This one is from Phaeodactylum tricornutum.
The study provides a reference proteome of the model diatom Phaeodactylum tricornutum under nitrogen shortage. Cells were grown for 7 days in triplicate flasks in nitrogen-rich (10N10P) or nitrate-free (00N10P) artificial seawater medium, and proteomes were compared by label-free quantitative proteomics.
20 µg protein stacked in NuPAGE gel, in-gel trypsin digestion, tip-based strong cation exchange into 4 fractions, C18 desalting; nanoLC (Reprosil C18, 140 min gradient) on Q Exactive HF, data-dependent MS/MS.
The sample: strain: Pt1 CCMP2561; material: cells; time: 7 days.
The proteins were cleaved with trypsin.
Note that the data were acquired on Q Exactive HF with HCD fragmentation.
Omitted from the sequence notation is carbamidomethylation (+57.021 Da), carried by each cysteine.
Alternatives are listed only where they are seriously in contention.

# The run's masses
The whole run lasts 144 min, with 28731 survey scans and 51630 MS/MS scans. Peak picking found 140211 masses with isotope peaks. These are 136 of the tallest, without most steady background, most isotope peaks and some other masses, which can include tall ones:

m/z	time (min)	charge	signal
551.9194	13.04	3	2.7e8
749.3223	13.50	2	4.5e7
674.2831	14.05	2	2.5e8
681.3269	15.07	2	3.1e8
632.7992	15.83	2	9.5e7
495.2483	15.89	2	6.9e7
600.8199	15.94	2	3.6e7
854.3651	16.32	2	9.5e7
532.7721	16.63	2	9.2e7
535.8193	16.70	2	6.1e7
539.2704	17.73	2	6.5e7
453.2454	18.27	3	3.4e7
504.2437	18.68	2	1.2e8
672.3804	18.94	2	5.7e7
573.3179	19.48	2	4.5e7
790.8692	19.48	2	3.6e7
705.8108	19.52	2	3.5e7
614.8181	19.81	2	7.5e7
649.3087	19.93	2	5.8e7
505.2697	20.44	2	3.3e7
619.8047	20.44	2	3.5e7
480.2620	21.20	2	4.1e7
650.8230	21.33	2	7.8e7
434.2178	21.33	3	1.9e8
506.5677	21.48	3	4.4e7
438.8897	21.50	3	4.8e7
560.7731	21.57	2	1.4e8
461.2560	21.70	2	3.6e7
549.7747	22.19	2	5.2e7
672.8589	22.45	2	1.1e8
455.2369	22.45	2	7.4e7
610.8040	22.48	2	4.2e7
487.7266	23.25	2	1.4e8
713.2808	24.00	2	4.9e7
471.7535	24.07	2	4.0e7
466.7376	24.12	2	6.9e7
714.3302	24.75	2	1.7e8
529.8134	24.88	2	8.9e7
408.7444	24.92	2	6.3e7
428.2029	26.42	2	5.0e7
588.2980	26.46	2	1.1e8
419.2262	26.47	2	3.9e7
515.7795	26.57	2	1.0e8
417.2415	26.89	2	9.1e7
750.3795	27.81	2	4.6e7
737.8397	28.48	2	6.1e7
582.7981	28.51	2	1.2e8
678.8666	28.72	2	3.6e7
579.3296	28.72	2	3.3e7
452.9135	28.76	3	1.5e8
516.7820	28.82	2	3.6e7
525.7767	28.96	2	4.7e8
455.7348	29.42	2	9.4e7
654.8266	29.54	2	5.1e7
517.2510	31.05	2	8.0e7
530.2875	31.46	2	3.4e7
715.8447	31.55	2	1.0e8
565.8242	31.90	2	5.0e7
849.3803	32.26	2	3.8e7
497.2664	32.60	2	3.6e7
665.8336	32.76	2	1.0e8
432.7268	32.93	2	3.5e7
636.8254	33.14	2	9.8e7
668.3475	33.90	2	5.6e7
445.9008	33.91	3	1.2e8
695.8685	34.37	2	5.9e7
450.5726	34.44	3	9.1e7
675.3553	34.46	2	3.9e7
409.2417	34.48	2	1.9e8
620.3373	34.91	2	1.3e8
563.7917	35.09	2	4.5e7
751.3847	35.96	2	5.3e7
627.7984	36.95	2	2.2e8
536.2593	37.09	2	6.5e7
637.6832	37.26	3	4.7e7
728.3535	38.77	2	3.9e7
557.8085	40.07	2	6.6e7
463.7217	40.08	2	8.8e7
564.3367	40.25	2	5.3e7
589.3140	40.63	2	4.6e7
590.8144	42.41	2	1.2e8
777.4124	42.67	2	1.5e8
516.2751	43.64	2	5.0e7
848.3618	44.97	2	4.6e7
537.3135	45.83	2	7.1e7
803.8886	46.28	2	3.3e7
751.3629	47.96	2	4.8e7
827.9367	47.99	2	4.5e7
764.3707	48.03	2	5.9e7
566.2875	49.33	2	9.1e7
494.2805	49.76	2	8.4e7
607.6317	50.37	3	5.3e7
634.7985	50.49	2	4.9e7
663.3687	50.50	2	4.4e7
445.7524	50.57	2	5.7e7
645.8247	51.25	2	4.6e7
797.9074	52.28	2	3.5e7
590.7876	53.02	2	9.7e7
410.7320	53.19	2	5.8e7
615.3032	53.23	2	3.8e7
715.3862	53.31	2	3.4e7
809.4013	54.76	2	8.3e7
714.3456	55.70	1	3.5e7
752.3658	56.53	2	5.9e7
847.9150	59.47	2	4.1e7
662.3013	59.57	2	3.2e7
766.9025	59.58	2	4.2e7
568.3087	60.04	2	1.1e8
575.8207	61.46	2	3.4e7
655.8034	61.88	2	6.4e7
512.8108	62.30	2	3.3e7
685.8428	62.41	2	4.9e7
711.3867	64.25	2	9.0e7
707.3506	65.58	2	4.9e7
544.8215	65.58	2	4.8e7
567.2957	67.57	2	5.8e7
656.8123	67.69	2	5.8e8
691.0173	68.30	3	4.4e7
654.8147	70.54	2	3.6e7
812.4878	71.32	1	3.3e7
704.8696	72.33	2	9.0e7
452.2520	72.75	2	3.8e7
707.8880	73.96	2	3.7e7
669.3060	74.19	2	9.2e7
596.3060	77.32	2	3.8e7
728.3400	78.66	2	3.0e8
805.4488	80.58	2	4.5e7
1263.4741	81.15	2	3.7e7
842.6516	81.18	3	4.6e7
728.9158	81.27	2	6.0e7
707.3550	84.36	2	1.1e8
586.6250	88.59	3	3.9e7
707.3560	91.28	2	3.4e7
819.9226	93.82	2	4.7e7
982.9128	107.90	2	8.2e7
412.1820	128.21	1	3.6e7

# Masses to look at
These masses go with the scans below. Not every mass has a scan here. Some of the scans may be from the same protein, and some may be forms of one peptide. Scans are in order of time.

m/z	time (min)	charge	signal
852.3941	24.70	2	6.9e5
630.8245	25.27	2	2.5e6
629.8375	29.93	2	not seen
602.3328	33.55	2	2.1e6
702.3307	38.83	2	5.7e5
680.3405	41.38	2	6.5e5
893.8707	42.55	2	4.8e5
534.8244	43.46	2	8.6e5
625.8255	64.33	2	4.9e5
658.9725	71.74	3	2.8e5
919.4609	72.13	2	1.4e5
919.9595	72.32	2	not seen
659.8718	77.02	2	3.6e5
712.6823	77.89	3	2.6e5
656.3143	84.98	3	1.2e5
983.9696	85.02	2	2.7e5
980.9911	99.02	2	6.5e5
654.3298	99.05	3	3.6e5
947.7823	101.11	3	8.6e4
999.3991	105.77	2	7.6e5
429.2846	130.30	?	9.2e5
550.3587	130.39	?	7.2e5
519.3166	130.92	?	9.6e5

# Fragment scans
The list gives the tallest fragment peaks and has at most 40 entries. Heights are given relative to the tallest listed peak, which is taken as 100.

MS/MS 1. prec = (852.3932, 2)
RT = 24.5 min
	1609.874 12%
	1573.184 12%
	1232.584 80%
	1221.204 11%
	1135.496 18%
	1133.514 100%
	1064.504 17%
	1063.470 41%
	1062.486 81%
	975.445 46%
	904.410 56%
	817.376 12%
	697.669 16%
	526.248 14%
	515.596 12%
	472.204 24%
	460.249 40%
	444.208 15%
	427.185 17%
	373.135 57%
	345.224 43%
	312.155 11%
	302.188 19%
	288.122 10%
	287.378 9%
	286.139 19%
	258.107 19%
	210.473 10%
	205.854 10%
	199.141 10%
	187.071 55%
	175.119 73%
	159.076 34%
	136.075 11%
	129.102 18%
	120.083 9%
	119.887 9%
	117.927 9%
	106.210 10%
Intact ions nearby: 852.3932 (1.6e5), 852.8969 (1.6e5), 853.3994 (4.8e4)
Possible peptides:
1. GEADVVASASQNDDAVR	secure
From: Uncharacterized protein (PHATRDRAFT_48895, B7G8S0)
Fragment assignments:
	1609.874 12% (?)
	1573.184 12% (?)
	1232.584 80% (y12)
	1221.204 11% (?)
	1135.496 18% (?)
	1133.514 100% (y11)
	1064.504 17% (?)
	1063.470 41% (?)
	1062.486 81% (y10)
	975.445 46% (y9)
	904.410 56% (y8)
	817.376 12% (y7)
	697.669 16% (?)
	526.248 14% (?)
	515.596 12% (?)
	472.204 24% (b5)
	460.249 40% (y4)
	444.208 15% (a5)
	427.185 17% (?)
	373.135 57% (b4)
	345.224 43% (y3)
	312.155 11% (?)
	302.188 19% (?)
	288.122 10% (?)
	287.378 9% (?)
	286.139 19% (internal ADV)
	258.107 19% (b3)
	210.473 10% (?)
	205.854 10% (?)
	199.141 10% (?)
	187.071 55% (b2)
	175.119 73% (y1)
	159.076 34% (a2)
	136.075 11% (?)
	129.102 18% (?)
	120.083 9% (?)
	119.887 9% (?)
	117.927 9% (?)
	106.210 10% (?)

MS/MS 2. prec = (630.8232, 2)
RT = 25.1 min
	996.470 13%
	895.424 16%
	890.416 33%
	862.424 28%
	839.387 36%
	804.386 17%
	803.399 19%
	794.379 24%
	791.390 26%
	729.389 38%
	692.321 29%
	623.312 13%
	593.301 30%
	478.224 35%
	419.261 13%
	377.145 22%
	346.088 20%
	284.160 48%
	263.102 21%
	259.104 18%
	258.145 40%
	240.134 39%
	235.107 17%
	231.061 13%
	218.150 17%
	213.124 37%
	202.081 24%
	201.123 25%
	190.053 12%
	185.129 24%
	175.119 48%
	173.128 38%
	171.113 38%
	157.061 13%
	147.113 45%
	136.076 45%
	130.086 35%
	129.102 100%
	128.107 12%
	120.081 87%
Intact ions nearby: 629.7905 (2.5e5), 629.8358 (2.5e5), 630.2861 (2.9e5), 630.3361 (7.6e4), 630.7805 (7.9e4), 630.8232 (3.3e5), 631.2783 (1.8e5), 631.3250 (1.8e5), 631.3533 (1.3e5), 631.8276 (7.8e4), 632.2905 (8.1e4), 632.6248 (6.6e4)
Possible peptides:
1. LGSLSGGENDIAK	secure
From: Uncharacterized protein (PHATRDRAFT_10865, B7FUN1)
Fragment assignments:
	996.470 13% (?)
	895.424 16% (?)
	890.416 33% (y9)
	862.424 28% (?)
	839.387 36% (?)
	804.386 17% (?)
	803.399 19% (?)
	794.379 24% (?)
	791.390 26% (?)
	729.389 38% (?)
	692.321 29% (?)
	623.312 13% (?)
	593.301 30% (?)
	478.224 35% (?)
	419.261 13% (?)
	377.145 22% (?)
	346.088 20% (?)
	284.160 48% (?)
	263.102 21% (?)
	259.104 18% (?)
	258.145 40% (b3)
	240.134 39% (b3-H2O)
	235.107 17% (?)
	231.061 13% (?)
	218.150 17% (y2)
	213.124 37% (?)
	202.081 24% (internal SGG)
	201.123 25% (y2-NH3)
	190.053 12% (?)
	185.129 24% (?)
	175.119 48% (?)
	173.128 38% (?)
	171.113 38% (b2)
	157.061 13% (?)
	147.113 45% (y1)
	136.076 45% (?)
	130.086 35% (y1-NH3)
	129.102 100% (y1-H2O)
	128.107 12% (?)
	120.081 87% (?)

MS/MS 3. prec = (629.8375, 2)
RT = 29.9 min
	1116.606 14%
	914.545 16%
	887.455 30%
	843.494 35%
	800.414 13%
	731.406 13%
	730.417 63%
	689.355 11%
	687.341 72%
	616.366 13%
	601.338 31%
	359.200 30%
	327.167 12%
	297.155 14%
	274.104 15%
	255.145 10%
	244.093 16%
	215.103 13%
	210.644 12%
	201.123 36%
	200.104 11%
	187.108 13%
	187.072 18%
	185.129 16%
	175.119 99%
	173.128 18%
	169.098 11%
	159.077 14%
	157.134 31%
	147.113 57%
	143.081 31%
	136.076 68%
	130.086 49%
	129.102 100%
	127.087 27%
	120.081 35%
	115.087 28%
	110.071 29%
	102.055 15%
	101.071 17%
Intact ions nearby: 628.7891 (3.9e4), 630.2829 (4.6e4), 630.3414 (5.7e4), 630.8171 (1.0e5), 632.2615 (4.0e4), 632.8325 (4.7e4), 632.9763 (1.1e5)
Possible peptides:
1. AASDAINQTIVR	probable
From: Uncharacterized protein (PHATRDRAFT_49892, B7GC78)
Fragment assignments:
	1116.606 14% (y10)
	914.545 16% (y8)
	887.455 30% (?)
	843.494 35% (y7)
	800.414 13% (?)
	731.406 13% (?)
	730.417 63% (y6)
	689.355 11% (?)
	687.341 72% (?)
	616.366 13% (y5)
	601.338 31% (?)
	359.200 30% (?)
	327.167 12% (?)
	297.155 14% (?)
	274.104 15% (internal ASD)
	255.145 10% (?)
	244.093 16% (?)
	215.103 13% (?)
	210.644 12% (?)
	201.123 36% (?)
	200.104 11% (?)
	187.108 13% (?)
	187.072 18% (?)
	185.129 16% (?)
	175.119 99% (y1)
	173.128 18% (?)
	169.098 11% (?)
	159.077 14% (?)
	157.134 31% (?)
	147.113 57% (?)
	143.081 31% (b2)
	136.076 68% (?)
	130.086 49% (?)
	129.102 100% (?)
	127.087 27% (?)
	120.081 35% (?)
	115.087 28% (a2)
	110.071 29% (?)
	102.055 15% (?)
	101.071 17% (immonium Q)

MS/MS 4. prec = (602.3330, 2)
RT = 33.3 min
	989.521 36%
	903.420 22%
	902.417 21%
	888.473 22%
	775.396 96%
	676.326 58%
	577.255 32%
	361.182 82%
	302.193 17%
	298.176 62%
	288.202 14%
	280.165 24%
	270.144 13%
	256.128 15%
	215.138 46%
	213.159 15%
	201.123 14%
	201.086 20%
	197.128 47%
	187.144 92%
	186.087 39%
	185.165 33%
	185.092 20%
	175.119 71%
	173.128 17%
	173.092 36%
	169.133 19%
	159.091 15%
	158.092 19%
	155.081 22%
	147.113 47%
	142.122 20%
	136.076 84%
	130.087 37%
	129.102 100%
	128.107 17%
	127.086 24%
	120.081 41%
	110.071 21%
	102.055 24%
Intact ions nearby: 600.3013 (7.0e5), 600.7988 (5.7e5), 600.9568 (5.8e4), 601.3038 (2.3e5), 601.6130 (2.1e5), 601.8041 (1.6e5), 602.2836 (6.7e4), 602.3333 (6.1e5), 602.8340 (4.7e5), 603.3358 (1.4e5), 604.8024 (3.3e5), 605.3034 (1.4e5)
Possible peptides:
1. ITTIVVTDGER	secure
From: Malic enzyme (PTTT1_LOCUS10536, A0A8J9T0Z8)
Fragment assignments:
	989.521 36% (y9)
	903.420 22% (?)
	902.417 21% (?)
	888.473 22% (y8)
	775.396 96% (y7)
	676.326 58% (y6)
	577.255 32% (y5)
	361.182 82% (y3)
	302.193 17% (?)
	298.176 62% (b3-H2O)
	288.202 14% (?)
	280.165 24% (?)
	270.144 13% (?)
	256.128 15% (?)
	215.138 46% (b2)
	213.159 15% (internal IV)
	201.123 14% (internal VT)
	201.086 20% (?)
	197.128 47% (b2-H2O)
	187.144 92% (a2)
	186.087 39% (?)
	185.165 33% (internal IV-CO)
	185.092 20% (?)
	175.119 71% (y1)
	173.128 17% (internal VT-CO)
	173.092 36% (?)
	169.133 19% (?)
	159.091 15% (?)
	158.092 19% (y1-NH3)
	155.081 22% (?)
	147.113 47% (?)
	142.122 20% (?)
	136.076 84% (?)
	130.087 37% (?)
	129.102 100% (?)
	128.107 17% (?)
	127.086 24% (?)
	120.081 41% (?)
	110.071 21% (?)
	102.055 24% (immonium E)

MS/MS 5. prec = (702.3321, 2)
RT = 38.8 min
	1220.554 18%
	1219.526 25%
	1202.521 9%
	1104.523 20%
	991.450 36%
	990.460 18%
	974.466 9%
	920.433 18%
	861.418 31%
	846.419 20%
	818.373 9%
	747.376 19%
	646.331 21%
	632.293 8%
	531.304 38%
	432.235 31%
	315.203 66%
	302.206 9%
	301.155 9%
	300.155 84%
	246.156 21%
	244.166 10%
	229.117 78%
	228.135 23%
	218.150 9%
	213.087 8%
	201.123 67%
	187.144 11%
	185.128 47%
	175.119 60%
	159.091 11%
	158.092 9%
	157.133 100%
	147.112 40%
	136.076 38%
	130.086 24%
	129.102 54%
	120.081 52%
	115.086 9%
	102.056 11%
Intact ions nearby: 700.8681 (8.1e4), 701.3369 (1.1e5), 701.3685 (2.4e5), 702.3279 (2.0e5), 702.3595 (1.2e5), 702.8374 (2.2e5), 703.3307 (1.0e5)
Possible peptides:
1. ALDNENTDVWAR	secure
From: CS domain-containing protein (PHATRDRAFT_45182, B7FWR6)
Fragment assignments:
	1220.554 18% (?)
	1219.526 25% (y10)
	1202.521 9% (y10-NH3)
	1104.523 20% (?)
	991.450 36% (?)
	990.460 18% (y8)
	974.466 9% (?)
	920.433 18% (?)
	861.418 31% (y7)
	846.419 20% (?)
	818.373 9% (?)
	747.376 19% (y6)
	646.331 21% (y5)
	632.293 8% (?)
	531.304 38% (y4)
	432.235 31% (y3)
	315.203 66% (?)
	302.206 9% (?)
	301.155 9% (?)
	300.155 84% (b3)
	246.156 21% (y2)
	244.166 10% (?)
	229.117 78% (internal LD)
	228.135 23% (?)
	218.150 9% (?)
	213.087 8% (?)
	201.123 67% (internal LD-CO)
	187.144 11% (?)
	185.128 47% (b2)
	175.119 60% (y1)
	159.091 11% (immonium W)
	158.092 9% (y1-NH3)
	157.133 100% (a2)
	147.112 40% (?)
	136.076 38% (?)
	130.086 24% (?)
	129.102 54% (?)
	120.081 52% (?)
	115.086 9% (?)
	102.056 11% (immonium E)

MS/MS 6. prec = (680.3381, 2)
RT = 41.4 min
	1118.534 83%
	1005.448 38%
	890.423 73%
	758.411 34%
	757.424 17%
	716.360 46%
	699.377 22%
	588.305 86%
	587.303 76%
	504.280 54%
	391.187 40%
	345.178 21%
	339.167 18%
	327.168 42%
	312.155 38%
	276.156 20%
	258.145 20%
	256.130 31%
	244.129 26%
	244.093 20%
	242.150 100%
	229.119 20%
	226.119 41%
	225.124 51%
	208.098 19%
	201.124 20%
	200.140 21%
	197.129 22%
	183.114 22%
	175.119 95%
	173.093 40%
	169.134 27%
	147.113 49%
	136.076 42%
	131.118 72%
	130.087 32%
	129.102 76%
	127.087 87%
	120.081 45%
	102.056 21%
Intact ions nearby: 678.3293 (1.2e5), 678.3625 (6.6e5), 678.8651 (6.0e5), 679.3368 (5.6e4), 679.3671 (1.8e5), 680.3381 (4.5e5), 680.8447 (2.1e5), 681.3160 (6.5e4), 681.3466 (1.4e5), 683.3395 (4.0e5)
Possible peptides:
1. LQLDSSPDLTDR	secure
From: CS domain-containing protein (PHATRDRAFT_45182, B7FWR6)
Fragment assignments:
	1118.534 83% (y10)
	1005.448 38% (y9)
	890.423 73% (y8)
	758.411 34% (?)
	757.424 17% (?)
	716.360 46% (y6)
	699.377 22% (?)
	588.305 86% (?)
	587.303 76% (?)
	504.280 54% (y4)
	391.187 40% (?)
	345.178 21% (?)
	339.167 18% (?)
	327.168 42% (?)
	312.155 38% (?)
	276.156 20% (?)
	258.145 20% (?)
	256.130 31% (?)
	244.129 26% (?)
	244.093 20% (?)
	242.150 100% (b2)
	229.119 20% (?)
	226.119 41% (?)
	225.124 51% (b2-NH3)
	208.098 19% (?)
	201.124 20% (?)
	200.140 21% (?)
	197.129 22% (?)
	183.114 22% (?)
	175.119 95% (y1)
	173.093 40% (?)
	169.134 27% (?)
	147.113 49% (?)
	136.076 42% (?)
	131.118 72% (?)
	130.087 32% (?)
	129.102 76% (?)
	127.087 87% (?)
	120.081 45% (?)
	102.056 21% (?)

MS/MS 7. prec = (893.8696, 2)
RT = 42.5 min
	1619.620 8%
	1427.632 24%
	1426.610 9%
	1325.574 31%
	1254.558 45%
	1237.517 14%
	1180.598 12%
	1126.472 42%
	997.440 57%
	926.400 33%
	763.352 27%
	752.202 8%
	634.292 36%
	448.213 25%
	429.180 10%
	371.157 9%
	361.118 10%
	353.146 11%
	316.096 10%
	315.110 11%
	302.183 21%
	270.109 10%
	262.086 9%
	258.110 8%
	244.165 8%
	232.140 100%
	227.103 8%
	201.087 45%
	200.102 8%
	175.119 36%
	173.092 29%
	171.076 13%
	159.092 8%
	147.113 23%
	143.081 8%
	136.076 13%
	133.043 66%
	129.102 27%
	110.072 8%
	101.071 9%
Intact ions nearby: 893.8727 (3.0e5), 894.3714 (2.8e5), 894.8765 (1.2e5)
Possible peptides:
1. AECTAQEAYEWTDGR	secure
From: Malic enzyme (PTTT1_LOCUS10536, A0A8J9T0Z8)
Fragment assignments:
	1619.620 8% (?)
	1427.632 24% (?)
	1426.610 9% (y12)
	1325.574 31% (y11)
	1254.558 45% (y10)
	1237.517 14% (y10-NH3)
	1180.598 12% (?)
	1126.472 42% (y9)
	997.440 57% (y8)
	926.400 33% (y7)
	763.352 27% (?)
	752.202 8% (?)
	634.292 36% (y5)
	448.213 25% (y4)
	429.180 10% (?)
	371.157 9% (?)
	361.118 10% (b3)
	353.146 11% (?)
	316.096 10% (?)
	315.110 11% (?)
	302.183 21% (?)
	270.109 10% (?)
	262.086 9% (internal CT)
	258.110 8% (internal QE)
	244.165 8% (?)
	232.140 100% (y2)
	227.103 8% (?)
	201.087 45% (b2)
	200.102 8% (internal AQ)
	175.119 36% (y1)
	173.092 29% (a2)
	171.076 13% (?)
	159.092 8% (immonium W)
	147.113 23% (?)
	143.081 8% (?)
	136.076 13% (immonium Y)
	133.043 66% (immonium C(cam))
	129.102 27% (?)
	110.072 8% (?)
	101.071 9% (immonium Q)

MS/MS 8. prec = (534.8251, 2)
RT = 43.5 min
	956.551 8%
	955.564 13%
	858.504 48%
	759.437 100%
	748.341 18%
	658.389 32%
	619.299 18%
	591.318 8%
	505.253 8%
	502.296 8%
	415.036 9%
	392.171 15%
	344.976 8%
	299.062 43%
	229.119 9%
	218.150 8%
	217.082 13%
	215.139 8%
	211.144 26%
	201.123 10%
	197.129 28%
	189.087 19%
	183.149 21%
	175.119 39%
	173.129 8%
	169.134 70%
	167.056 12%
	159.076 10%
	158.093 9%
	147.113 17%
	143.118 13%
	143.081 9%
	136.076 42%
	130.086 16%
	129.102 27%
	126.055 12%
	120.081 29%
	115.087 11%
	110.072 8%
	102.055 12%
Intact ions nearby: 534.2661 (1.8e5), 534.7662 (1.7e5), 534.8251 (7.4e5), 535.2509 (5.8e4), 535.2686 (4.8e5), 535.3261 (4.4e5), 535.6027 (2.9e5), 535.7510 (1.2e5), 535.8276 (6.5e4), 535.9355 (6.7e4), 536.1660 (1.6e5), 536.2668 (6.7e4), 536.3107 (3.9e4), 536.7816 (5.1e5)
Possible peptides:
1. LPVTGVEVVR	secure
From: Malic enzyme (PTTT1_LOCUS10536, A0A8J9T0Z8)
Fragment assignments:
	956.551 8% (?)
	955.564 13% (y9)
	858.504 48% (y8)
	759.437 100% (y7)
	748.341 18% (?)
	658.389 32% (y6)
	619.299 18% (?)
	591.318 8% (?)
	505.253 8% (?)
	502.296 8% (y4)
	415.036 9% (?)
	392.171 15% (?)
	344.976 8% (?)
	299.062 43% (?)
	229.119 9% (?)
	218.150 8% (?)
	217.082 13% (?)
	215.139 8% (?)
	211.144 26% (b2)
	201.123 10% (?)
	197.129 28% (?)
	189.087 19% (?)
	183.149 21% (a2)
	175.119 39% (y1)
	173.129 8% (?)
	169.134 70% (?)
	167.056 12% (?)
	159.076 10% (?)
	158.093 9% (y1-NH3)
	147.113 17% (?)
	143.118 13% (?)
	143.081 9% (?)
	136.076 42% (?)
	130.086 16% (?)
	129.102 27% (?)
	126.055 12% (?)
	120.081 29% (?)
	115.087 11% (?)
	110.072 8% (?)
	102.055 12% (immonium E)

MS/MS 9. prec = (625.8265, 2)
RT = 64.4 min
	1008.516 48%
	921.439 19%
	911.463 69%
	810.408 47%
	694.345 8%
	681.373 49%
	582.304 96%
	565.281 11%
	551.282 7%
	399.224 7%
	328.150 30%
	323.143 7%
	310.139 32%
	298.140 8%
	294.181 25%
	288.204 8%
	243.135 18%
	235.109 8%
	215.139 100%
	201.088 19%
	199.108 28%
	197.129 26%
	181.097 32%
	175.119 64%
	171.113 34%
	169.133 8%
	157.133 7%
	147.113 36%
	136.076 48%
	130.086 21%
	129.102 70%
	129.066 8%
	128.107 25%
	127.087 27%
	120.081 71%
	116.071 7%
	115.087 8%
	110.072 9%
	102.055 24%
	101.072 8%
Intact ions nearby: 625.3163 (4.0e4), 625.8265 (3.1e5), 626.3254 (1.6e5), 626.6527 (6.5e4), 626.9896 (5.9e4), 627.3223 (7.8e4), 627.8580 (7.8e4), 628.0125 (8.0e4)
Possible peptides:
1. EIPTEVPFYR	secure
From: Transmembrane 9 superfamily member (PHATRDRAFT_13662, B7G2V6)
Fragment assignments:
	1008.516 48% (y8)
	921.439 19% (?)
	911.463 69% (y7)
	810.408 47% (y6)
	694.345 8% (?)
	681.373 49% (y5)
	582.304 96% (y4)
	565.281 11% (y4-NH3)
	551.282 7% (?)
	399.224 7% (?)
	328.150 30% (internal PTE)
	323.143 7% (?)
	310.139 32% (internal PTE-H2O)
	298.140 8% (?)
	294.181 25% (?)
	288.204 8% (?)
	243.135 18% (b2)
	235.109 8% (?)
	215.139 100% (a2)
	201.088 19% (?)
	199.108 28% (internal PT)
	197.129 26% (internal VP)
	181.097 32% (internal PT-H2O)
	175.119 64% (y1)
	171.113 34% (internal PT-CO)
	169.133 8% (internal VP-CO)
	157.133 7% (?)
	147.113 36% (?)
	136.076 48% (immonium Y)
	130.086 21% (?)
	129.102 70% (?)
	129.066 8% (?)
	128.107 25% (?)
	127.087 27% (?)
	120.081 71% (immonium F)
	116.071 7% (?)
	115.087 8% (?)
	110.072 9% (?)
	102.055 24% (a1)
	101.072 8% (?)

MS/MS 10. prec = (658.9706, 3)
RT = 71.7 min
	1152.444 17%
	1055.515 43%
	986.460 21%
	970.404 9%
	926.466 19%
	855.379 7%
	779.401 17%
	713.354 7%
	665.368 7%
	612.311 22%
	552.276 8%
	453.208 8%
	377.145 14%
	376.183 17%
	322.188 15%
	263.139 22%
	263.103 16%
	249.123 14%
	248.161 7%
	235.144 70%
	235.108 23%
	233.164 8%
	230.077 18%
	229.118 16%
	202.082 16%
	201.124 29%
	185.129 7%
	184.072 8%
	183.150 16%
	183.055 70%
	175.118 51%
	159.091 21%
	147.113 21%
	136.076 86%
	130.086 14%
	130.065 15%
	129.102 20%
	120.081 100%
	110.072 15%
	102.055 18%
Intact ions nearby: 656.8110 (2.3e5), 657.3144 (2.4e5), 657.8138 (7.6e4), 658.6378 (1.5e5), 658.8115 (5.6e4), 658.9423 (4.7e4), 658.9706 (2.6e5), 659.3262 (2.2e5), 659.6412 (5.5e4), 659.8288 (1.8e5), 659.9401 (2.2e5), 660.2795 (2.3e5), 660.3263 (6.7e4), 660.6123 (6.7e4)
Possible peptides:
1. NPLDASNFESWTHVNDK via the M+1 peak	probable
From: Uncharacterized protein (PHATRDRAFT_10865, B7FUN1)
Fragment assignments:
	1152.444 17% (?)
	1055.515 43% (?)
	986.460 21% (?)
	970.404 9% (?)
	926.466 19% (?)
	855.379 7% (?)
	779.401 17% (?)
	713.354 7% (y6)
	665.368 7% (?)
	612.311 22% (y5)
	552.276 8% (?)
	453.208 8% (?)
	377.145 14% (?)
	376.183 17% (y3)
	322.188 15% (?)
	263.139 22% (?)
	263.103 16% (?)
	249.123 14% (?)
	248.161 7% (?)
	235.144 70% (?)
	235.108 23% (?)
	233.164 8% (?)
	230.077 18% (?)
	229.118 16% (?)
	202.082 16% (?)
	201.124 29% (?)
	185.129 7% (?)
	184.072 8% (?)
	183.150 16% (?)
	183.055 70% (?)
	175.118 51% (?)
	159.091 21% (immonium W)
	147.113 21% (y1)
	136.076 86% (?)
	130.086 14% (y1-NH3)
	130.065 15% (?)
	129.102 20% (y1-H2O)
	120.081 100% (immonium F)
	110.072 15% (immonium H)
	102.055 18% (immonium E)

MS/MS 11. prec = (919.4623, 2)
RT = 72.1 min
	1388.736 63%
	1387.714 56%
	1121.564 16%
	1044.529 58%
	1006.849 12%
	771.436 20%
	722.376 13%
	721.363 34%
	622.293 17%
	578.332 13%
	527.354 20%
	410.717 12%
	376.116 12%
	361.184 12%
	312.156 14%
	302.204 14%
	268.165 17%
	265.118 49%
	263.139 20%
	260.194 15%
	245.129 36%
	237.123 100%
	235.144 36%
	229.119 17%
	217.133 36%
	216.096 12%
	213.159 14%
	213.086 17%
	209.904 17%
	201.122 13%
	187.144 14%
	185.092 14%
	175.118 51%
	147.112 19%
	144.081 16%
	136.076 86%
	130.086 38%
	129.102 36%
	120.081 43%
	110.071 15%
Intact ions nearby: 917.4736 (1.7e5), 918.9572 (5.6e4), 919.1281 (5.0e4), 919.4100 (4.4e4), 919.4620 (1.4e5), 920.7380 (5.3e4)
Possible peptides:
1. TYGQPFVGTDSGPELLR via the M+1 peak	favoured
From: Arginase (PTTT1_LOCUS21982, A0A8J9S5Z0), if the peptide is right
Fragment assignments:
	1388.736 63% (?)
	1387.714 56% (y13)
	1121.564 16% (?)
	1044.529 58% (y10)
	1006.849 12% (?)
	771.436 20% (y7)
	722.376 13% (?)
	721.363 34% (?)
	622.293 17% (?)
	578.332 13% (?)
	527.354 20% (?)
	410.717 12% (?)
	376.116 12% (?)
	361.184 12% (?)
	312.156 14% (?)
	302.204 14% (?)
	268.165 17% (?)
	265.118 49% (b2)
	263.139 20% (?)
	260.194 15% (?)
	245.129 36% (internal PF)
	237.123 100% (a2)
	235.144 36% (?)
	229.119 17% (?)
	217.133 36% (internal PF-CO)
	216.096 12% (?)
	213.159 14% (?)
	213.086 17% (?)
	209.904 17% (?)
	201.122 13% (?)
	187.144 14% (?)
	185.092 14% (?)
	175.118 51% (y1)
	147.112 19% (?)
	144.081 16% (?)
	136.076 86% (immonium Y)
	130.086 38% (?)
	129.102 36% (?)
	120.081 43% (immonium F)
	110.071 15% (?)

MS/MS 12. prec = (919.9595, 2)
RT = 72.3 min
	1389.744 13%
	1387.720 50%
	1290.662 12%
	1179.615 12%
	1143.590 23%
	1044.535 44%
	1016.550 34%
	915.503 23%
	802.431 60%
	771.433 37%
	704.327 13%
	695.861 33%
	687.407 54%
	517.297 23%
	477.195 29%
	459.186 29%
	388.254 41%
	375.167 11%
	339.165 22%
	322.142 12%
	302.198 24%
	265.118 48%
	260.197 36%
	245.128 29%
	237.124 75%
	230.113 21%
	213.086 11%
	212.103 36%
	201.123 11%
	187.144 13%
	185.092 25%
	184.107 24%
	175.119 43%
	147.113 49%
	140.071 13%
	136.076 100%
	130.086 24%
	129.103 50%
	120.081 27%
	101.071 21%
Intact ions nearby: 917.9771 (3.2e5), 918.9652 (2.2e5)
Possible peptides:
1. TYGQPFVGTDSGPELLR via the M+2 peak	probable
From: Arginase (PTTT1_LOCUS21982, A0A8J9S5Z0)
Fragment assignments:
	1389.744 13% (?)
	1387.720 50% (y13)
	1290.662 12% (y12)
	1179.615 12% (?)
	1143.590 23% (y11)
	1044.535 44% (y10)
	1016.550 34% (?)
	915.503 23% (?)
	802.431 60% (?)
	771.433 37% (y7)
	704.327 13% (?)
	695.861 33% (?)
	687.407 54% (?)
	517.297 23% (?)
	477.195 29% (?)
	459.186 29% (?)
	388.254 41% (?)
	375.167 11% (?)
	339.165 22% (?)
	322.142 12% (b3)
	302.198 24% (?)
	265.118 48% (b2)
	260.197 36% (?)
	245.128 29% (?)
	237.124 75% (a2)
	230.113 21% (?)
	213.086 11% (?)
	212.103 36% (?)
	201.123 11% (?)
	187.144 13% (?)
	185.092 25% (?)
	184.107 24% (?)
	175.119 43% (y1)
	147.113 49% (?)
	140.071 13% (?)
	136.076 100% (immonium Y)
	130.086 24% (?)
	129.103 50% (?)
	120.081 27% (immonium F)
	101.071 21% (immonium Q)

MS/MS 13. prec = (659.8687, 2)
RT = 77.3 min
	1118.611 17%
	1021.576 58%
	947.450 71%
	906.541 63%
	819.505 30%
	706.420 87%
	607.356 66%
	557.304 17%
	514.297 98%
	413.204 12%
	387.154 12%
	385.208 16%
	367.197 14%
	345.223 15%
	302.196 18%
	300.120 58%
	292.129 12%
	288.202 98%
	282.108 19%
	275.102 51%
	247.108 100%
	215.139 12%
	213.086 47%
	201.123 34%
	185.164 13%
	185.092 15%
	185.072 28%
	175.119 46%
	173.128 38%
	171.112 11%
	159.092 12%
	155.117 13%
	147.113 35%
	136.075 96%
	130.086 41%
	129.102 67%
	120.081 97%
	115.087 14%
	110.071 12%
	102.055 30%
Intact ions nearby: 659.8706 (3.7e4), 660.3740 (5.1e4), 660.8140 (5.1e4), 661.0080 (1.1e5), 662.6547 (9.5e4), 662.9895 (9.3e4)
Possible peptides:
1. LSPDSIVYVGLR	secure
From: Arginase (PTTT1_LOCUS21982, A0A8J9S5Z0)
Fragment assignments:
	1118.611 17% (y10)
	1021.576 58% (y9)
	947.450 71% (?)
	906.541 63% (y8)
	819.505 30% (y7)
	706.420 87% (y6)
	607.356 66% (y5)
	557.304 17% (?)
	514.297 98% (?)
	413.204 12% (b4)
	387.154 12% (?)
	385.208 16% (a4)
	367.197 14% (?)
	345.223 15% (y3)
	302.196 18% (?)
	300.120 58% (internal SPD)
	292.129 12% (?)
	288.202 98% (y2)
	282.108 19% (internal SPD-H2O)
	275.102 51% (?)
	247.108 100% (?)
	215.139 12% (?)
	213.086 47% (internal PD)
	201.123 34% (b2)
	185.164 13% (?)
	185.092 15% (internal SP)
	185.072 28% (?)
	175.119 46% (y1)
	173.128 38% (a2)
	171.112 11% (internal GL)
	159.092 12% (?)
	155.117 13% (?)
	147.113 35% (?)
	136.075 96% (immonium Y)
	130.086 41% (?)
	129.102 67% (?)
	120.081 97% (?)
	115.087 14% (?)
	110.071 12% (?)
	102.055 30% (?)

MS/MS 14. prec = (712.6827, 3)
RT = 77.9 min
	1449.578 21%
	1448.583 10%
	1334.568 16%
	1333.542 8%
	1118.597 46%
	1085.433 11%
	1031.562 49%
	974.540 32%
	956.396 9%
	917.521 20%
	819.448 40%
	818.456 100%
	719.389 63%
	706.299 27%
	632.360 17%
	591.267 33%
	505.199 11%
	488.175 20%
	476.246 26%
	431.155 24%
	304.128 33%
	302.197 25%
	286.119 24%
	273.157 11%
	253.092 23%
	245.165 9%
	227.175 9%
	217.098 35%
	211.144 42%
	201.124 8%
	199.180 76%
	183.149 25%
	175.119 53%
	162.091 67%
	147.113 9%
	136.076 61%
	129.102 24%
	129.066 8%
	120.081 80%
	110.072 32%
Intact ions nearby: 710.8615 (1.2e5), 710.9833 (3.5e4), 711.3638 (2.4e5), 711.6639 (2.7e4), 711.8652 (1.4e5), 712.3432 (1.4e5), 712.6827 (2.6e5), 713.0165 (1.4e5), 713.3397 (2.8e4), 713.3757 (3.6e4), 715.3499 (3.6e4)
Possible peptides:
1. IIPLIHDTFESYDDETAR via the M+1 peak	secure
From: Uncharacterized protein (PHATRDRAFT_48895, B7G8S0)
Fragment assignments:
	1449.578 21% (y12 isotope)
	1448.583 10% (y12)
	1334.568 16% (?)
	1333.542 8% (y11)
	1118.597 46% (?)
	1085.433 11% (y9)
	1031.562 49% (?)
	974.540 32% (?)
	956.396 9% (y8)
	917.521 20% (?)
	819.448 40% (?)
	818.456 100% (?)
	719.389 63% (?)
	706.299 27% (y6)
	632.360 17% (?)
	591.267 33% (y5)
	505.199 11% (?)
	488.175 20% (?)
	476.246 26% (y4)
	431.155 24% (?)
	304.128 33% (?)
	302.197 25% (?)
	286.119 24% (?)
	273.157 11% (?)
	253.092 23% (?)
	245.165 9% (?)
	227.175 9% (b2)
	217.098 35% (?)
	211.144 42% (?)
	201.124 8% (?)
	199.180 76% (a2)
	183.149 25% (?)
	175.119 53% (y1)
	162.091 67% (?)
	147.113 9% (?)
	136.076 61% (immonium Y)
	129.102 24% (?)
	129.066 8% (?)
	120.081 80% (immonium F)
	110.072 32% (immonium H)

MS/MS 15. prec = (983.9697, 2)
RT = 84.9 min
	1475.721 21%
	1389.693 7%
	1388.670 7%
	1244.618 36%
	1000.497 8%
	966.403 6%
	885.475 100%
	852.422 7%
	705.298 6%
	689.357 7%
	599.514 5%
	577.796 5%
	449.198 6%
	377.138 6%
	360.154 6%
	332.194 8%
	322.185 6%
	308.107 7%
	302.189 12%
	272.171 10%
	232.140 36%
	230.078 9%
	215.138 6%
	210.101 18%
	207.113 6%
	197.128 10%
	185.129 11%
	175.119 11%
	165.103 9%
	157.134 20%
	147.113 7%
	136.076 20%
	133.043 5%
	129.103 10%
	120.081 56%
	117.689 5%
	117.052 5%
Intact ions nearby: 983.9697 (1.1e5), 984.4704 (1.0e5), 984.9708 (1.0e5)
Possible peptides:
1. AIFCSGSPFDPVTLQDGR	secure
From: Malic enzyme (PTTT1_LOCUS10536, A0A8J9T0Z8)
Fragment assignments:
	1475.721 21% (y14)
	1389.693 7% (?)
	1388.670 7% (y13)
	1244.618 36% (y11)
	1000.497 8% (y9)
	966.403 6% (?)
	885.475 100% (y8)
	852.422 7% (?)
	705.298 6% (b7-H2O)
	689.357 7% (y6)
	599.514 5% (?)
	577.796 5% (?)
	449.198 6% (?)
	377.138 6% (?)
	360.154 6% (internal PFD)
	332.194 8% (b3)
	322.185 6% (?)
	308.107 7% (internal FC)
	302.189 12% (?)
	272.171 10% (?)
	232.140 36% (y2)
	230.078 9% (?)
	215.138 6% (internal TL)
	210.101 18% (?)
	207.113 6% (?)
	197.128 10% (internal PV)
	185.129 11% (b2)
	175.119 11% (y1)
	165.103 9% (?)
	157.134 20% (a2)
	147.113 7% (?)
	136.076 20% (?)
	133.043 5% (immonium C(cam))
	129.103 10% (?)
	120.081 56% (immonium F)
	117.689 5% (?)
	117.052 5% (?)

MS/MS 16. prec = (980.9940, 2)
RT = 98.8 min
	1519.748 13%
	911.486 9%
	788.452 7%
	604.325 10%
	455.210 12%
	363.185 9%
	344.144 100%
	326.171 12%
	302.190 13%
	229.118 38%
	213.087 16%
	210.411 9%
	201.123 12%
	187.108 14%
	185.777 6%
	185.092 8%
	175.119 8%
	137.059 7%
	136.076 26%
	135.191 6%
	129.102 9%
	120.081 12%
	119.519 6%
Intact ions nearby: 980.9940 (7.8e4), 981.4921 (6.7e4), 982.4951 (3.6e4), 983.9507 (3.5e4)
Possible peptides:
1. VEDVPDLEFEALQLSEK	probable
From: Arginase (PTTT1_LOCUS21982, A0A8J9S5Z0)
Fragment assignments:
	1519.748 13% (?)
	911.486 9% (?)
	788.452 7% (y7)
	604.325 10% (y5)
	455.210 12% (internal PDLE)
	363.185 9% (y3)
	344.144 100% (b3)
	326.171 12% (internal PDL)
	302.190 13% (?)
	229.118 38% (b2)
	213.087 16% (internal PD)
	210.411 9% (?)
	201.123 12% (a2)
	187.108 14% (?)
	185.777 6% (?)
	185.092 8% (internal PD-CO)
	175.119 8% (?)
	137.059 7% (?)
	136.076 26% (?)
	135.191 6% (?)
	129.102 9% (y1-H2O)
	120.081 12% (immonium F)
	119.519 6% (?)

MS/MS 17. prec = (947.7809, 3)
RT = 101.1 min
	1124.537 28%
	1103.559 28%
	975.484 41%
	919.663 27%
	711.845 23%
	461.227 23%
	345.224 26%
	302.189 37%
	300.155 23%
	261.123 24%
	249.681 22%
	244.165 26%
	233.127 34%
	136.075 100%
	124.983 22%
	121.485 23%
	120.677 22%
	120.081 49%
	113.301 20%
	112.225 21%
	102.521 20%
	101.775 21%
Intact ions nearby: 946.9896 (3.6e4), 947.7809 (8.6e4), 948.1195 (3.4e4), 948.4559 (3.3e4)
Possible peptides: none found

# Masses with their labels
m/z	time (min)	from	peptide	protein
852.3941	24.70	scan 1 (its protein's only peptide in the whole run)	GEADVVASASQNDDAVR	Uncharacterized protein (B7G8S0) (rests on one peptide)
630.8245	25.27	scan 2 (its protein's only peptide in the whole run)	LGSLSGGENDIAK	Uncharacterized protein (B7FUN1) (rests on one peptide)
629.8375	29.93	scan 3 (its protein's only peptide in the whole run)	AASDAINQTIVR	Uncharacterized protein (B7GC78) (rests on one peptide)
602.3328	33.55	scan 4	ITTIVVTDGER	Malic enzyme (A0A8J9T0Z8)
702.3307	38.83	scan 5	ALDNENTDVWAR	CS domain-containing protein (B7FWR6)
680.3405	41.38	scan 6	LQLDSSPDLTDR	CS domain-containing protein (B7FWR6)
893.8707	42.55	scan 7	AECTAQEAYEWTDGR	Malic enzyme (A0A8J9T0Z8)
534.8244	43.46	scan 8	LPVTGVEVVR	Malic enzyme (A0A8J9T0Z8)
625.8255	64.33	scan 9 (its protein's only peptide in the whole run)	EIPTEVPFYR	Transmembrane 9 superfamily member (B7G2V6) (rests on one peptide)
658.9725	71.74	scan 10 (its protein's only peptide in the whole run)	NPLDASNFESWTHVNDK via the M+1 peak	Uncharacterized protein (B7FUN1) (rests on one peptide)
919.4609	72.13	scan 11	TYGQPFVGTDSGPELLR via the M+1 peak (uncertain)	Arginase (A0A8J9S5Z0), if the peptide is right
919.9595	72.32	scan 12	TYGQPFVGTDSGPELLR via the M+2 peak	Arginase (A0A8J9S5Z0)
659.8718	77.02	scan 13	LSPDSIVYVGLR	Arginase (A0A8J9S5Z0)
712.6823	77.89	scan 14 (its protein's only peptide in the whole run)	IIPLIHDTFESYDDETAR via the M+1 peak	Uncharacterized protein (B7G8S0) (rests on one peptide)
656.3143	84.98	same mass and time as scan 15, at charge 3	AIFCSGSPFDPVTLQDGR	Malic enzyme (A0A8J9T0Z8)
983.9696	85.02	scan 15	AIFCSGSPFDPVTLQDGR	Malic enzyme (A0A8J9T0Z8)
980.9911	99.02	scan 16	VEDVPDLEFEALQLSEK	Arginase (A0A8J9S5Z0)
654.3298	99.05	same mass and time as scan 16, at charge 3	VEDVPDLEFEALQLSEK	Arginase (A0A8J9S5Z0)
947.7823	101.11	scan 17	not assigned	-
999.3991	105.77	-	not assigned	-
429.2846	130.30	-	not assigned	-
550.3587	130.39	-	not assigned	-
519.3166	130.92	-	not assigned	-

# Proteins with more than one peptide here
- Scans 1 and 14: 2 peptides of Uncharacterized protein (PHATRDRAFT_48895, B7G8S0). These scans cover residues 95-111 and 417-434 of its 542 residues.
- Scans 2 and 10: 2 peptides of Uncharacterized protein (PHATRDRAFT_10865, B7FUN1). These scans cover residues 249-261 and 288-304 of its 323 residues.
- Scans 4, 7, 8 and 15: 4 peptides of Malic enzyme (PTTT1_LOCUS10536, A0A8J9T0Z8). These scans cover residues 5-14, 140-150 and 410-442 of its 555 residues.
- Scans 5 and 6: 2 peptides of CS domain-containing protein (PHATRDRAFT_45182, B7FWR6). These scans cover residues 74-85 and 168-179 of its 346 residues.
- Scans 12, 13 and 16: 3 peptides of Arginase (PTTT1_LOCUS21982, A0A8J9S5Z0). These scans cover residues 2-18, 33-49 and 161-172 of its 301 residues. Scan 11 may belong here too.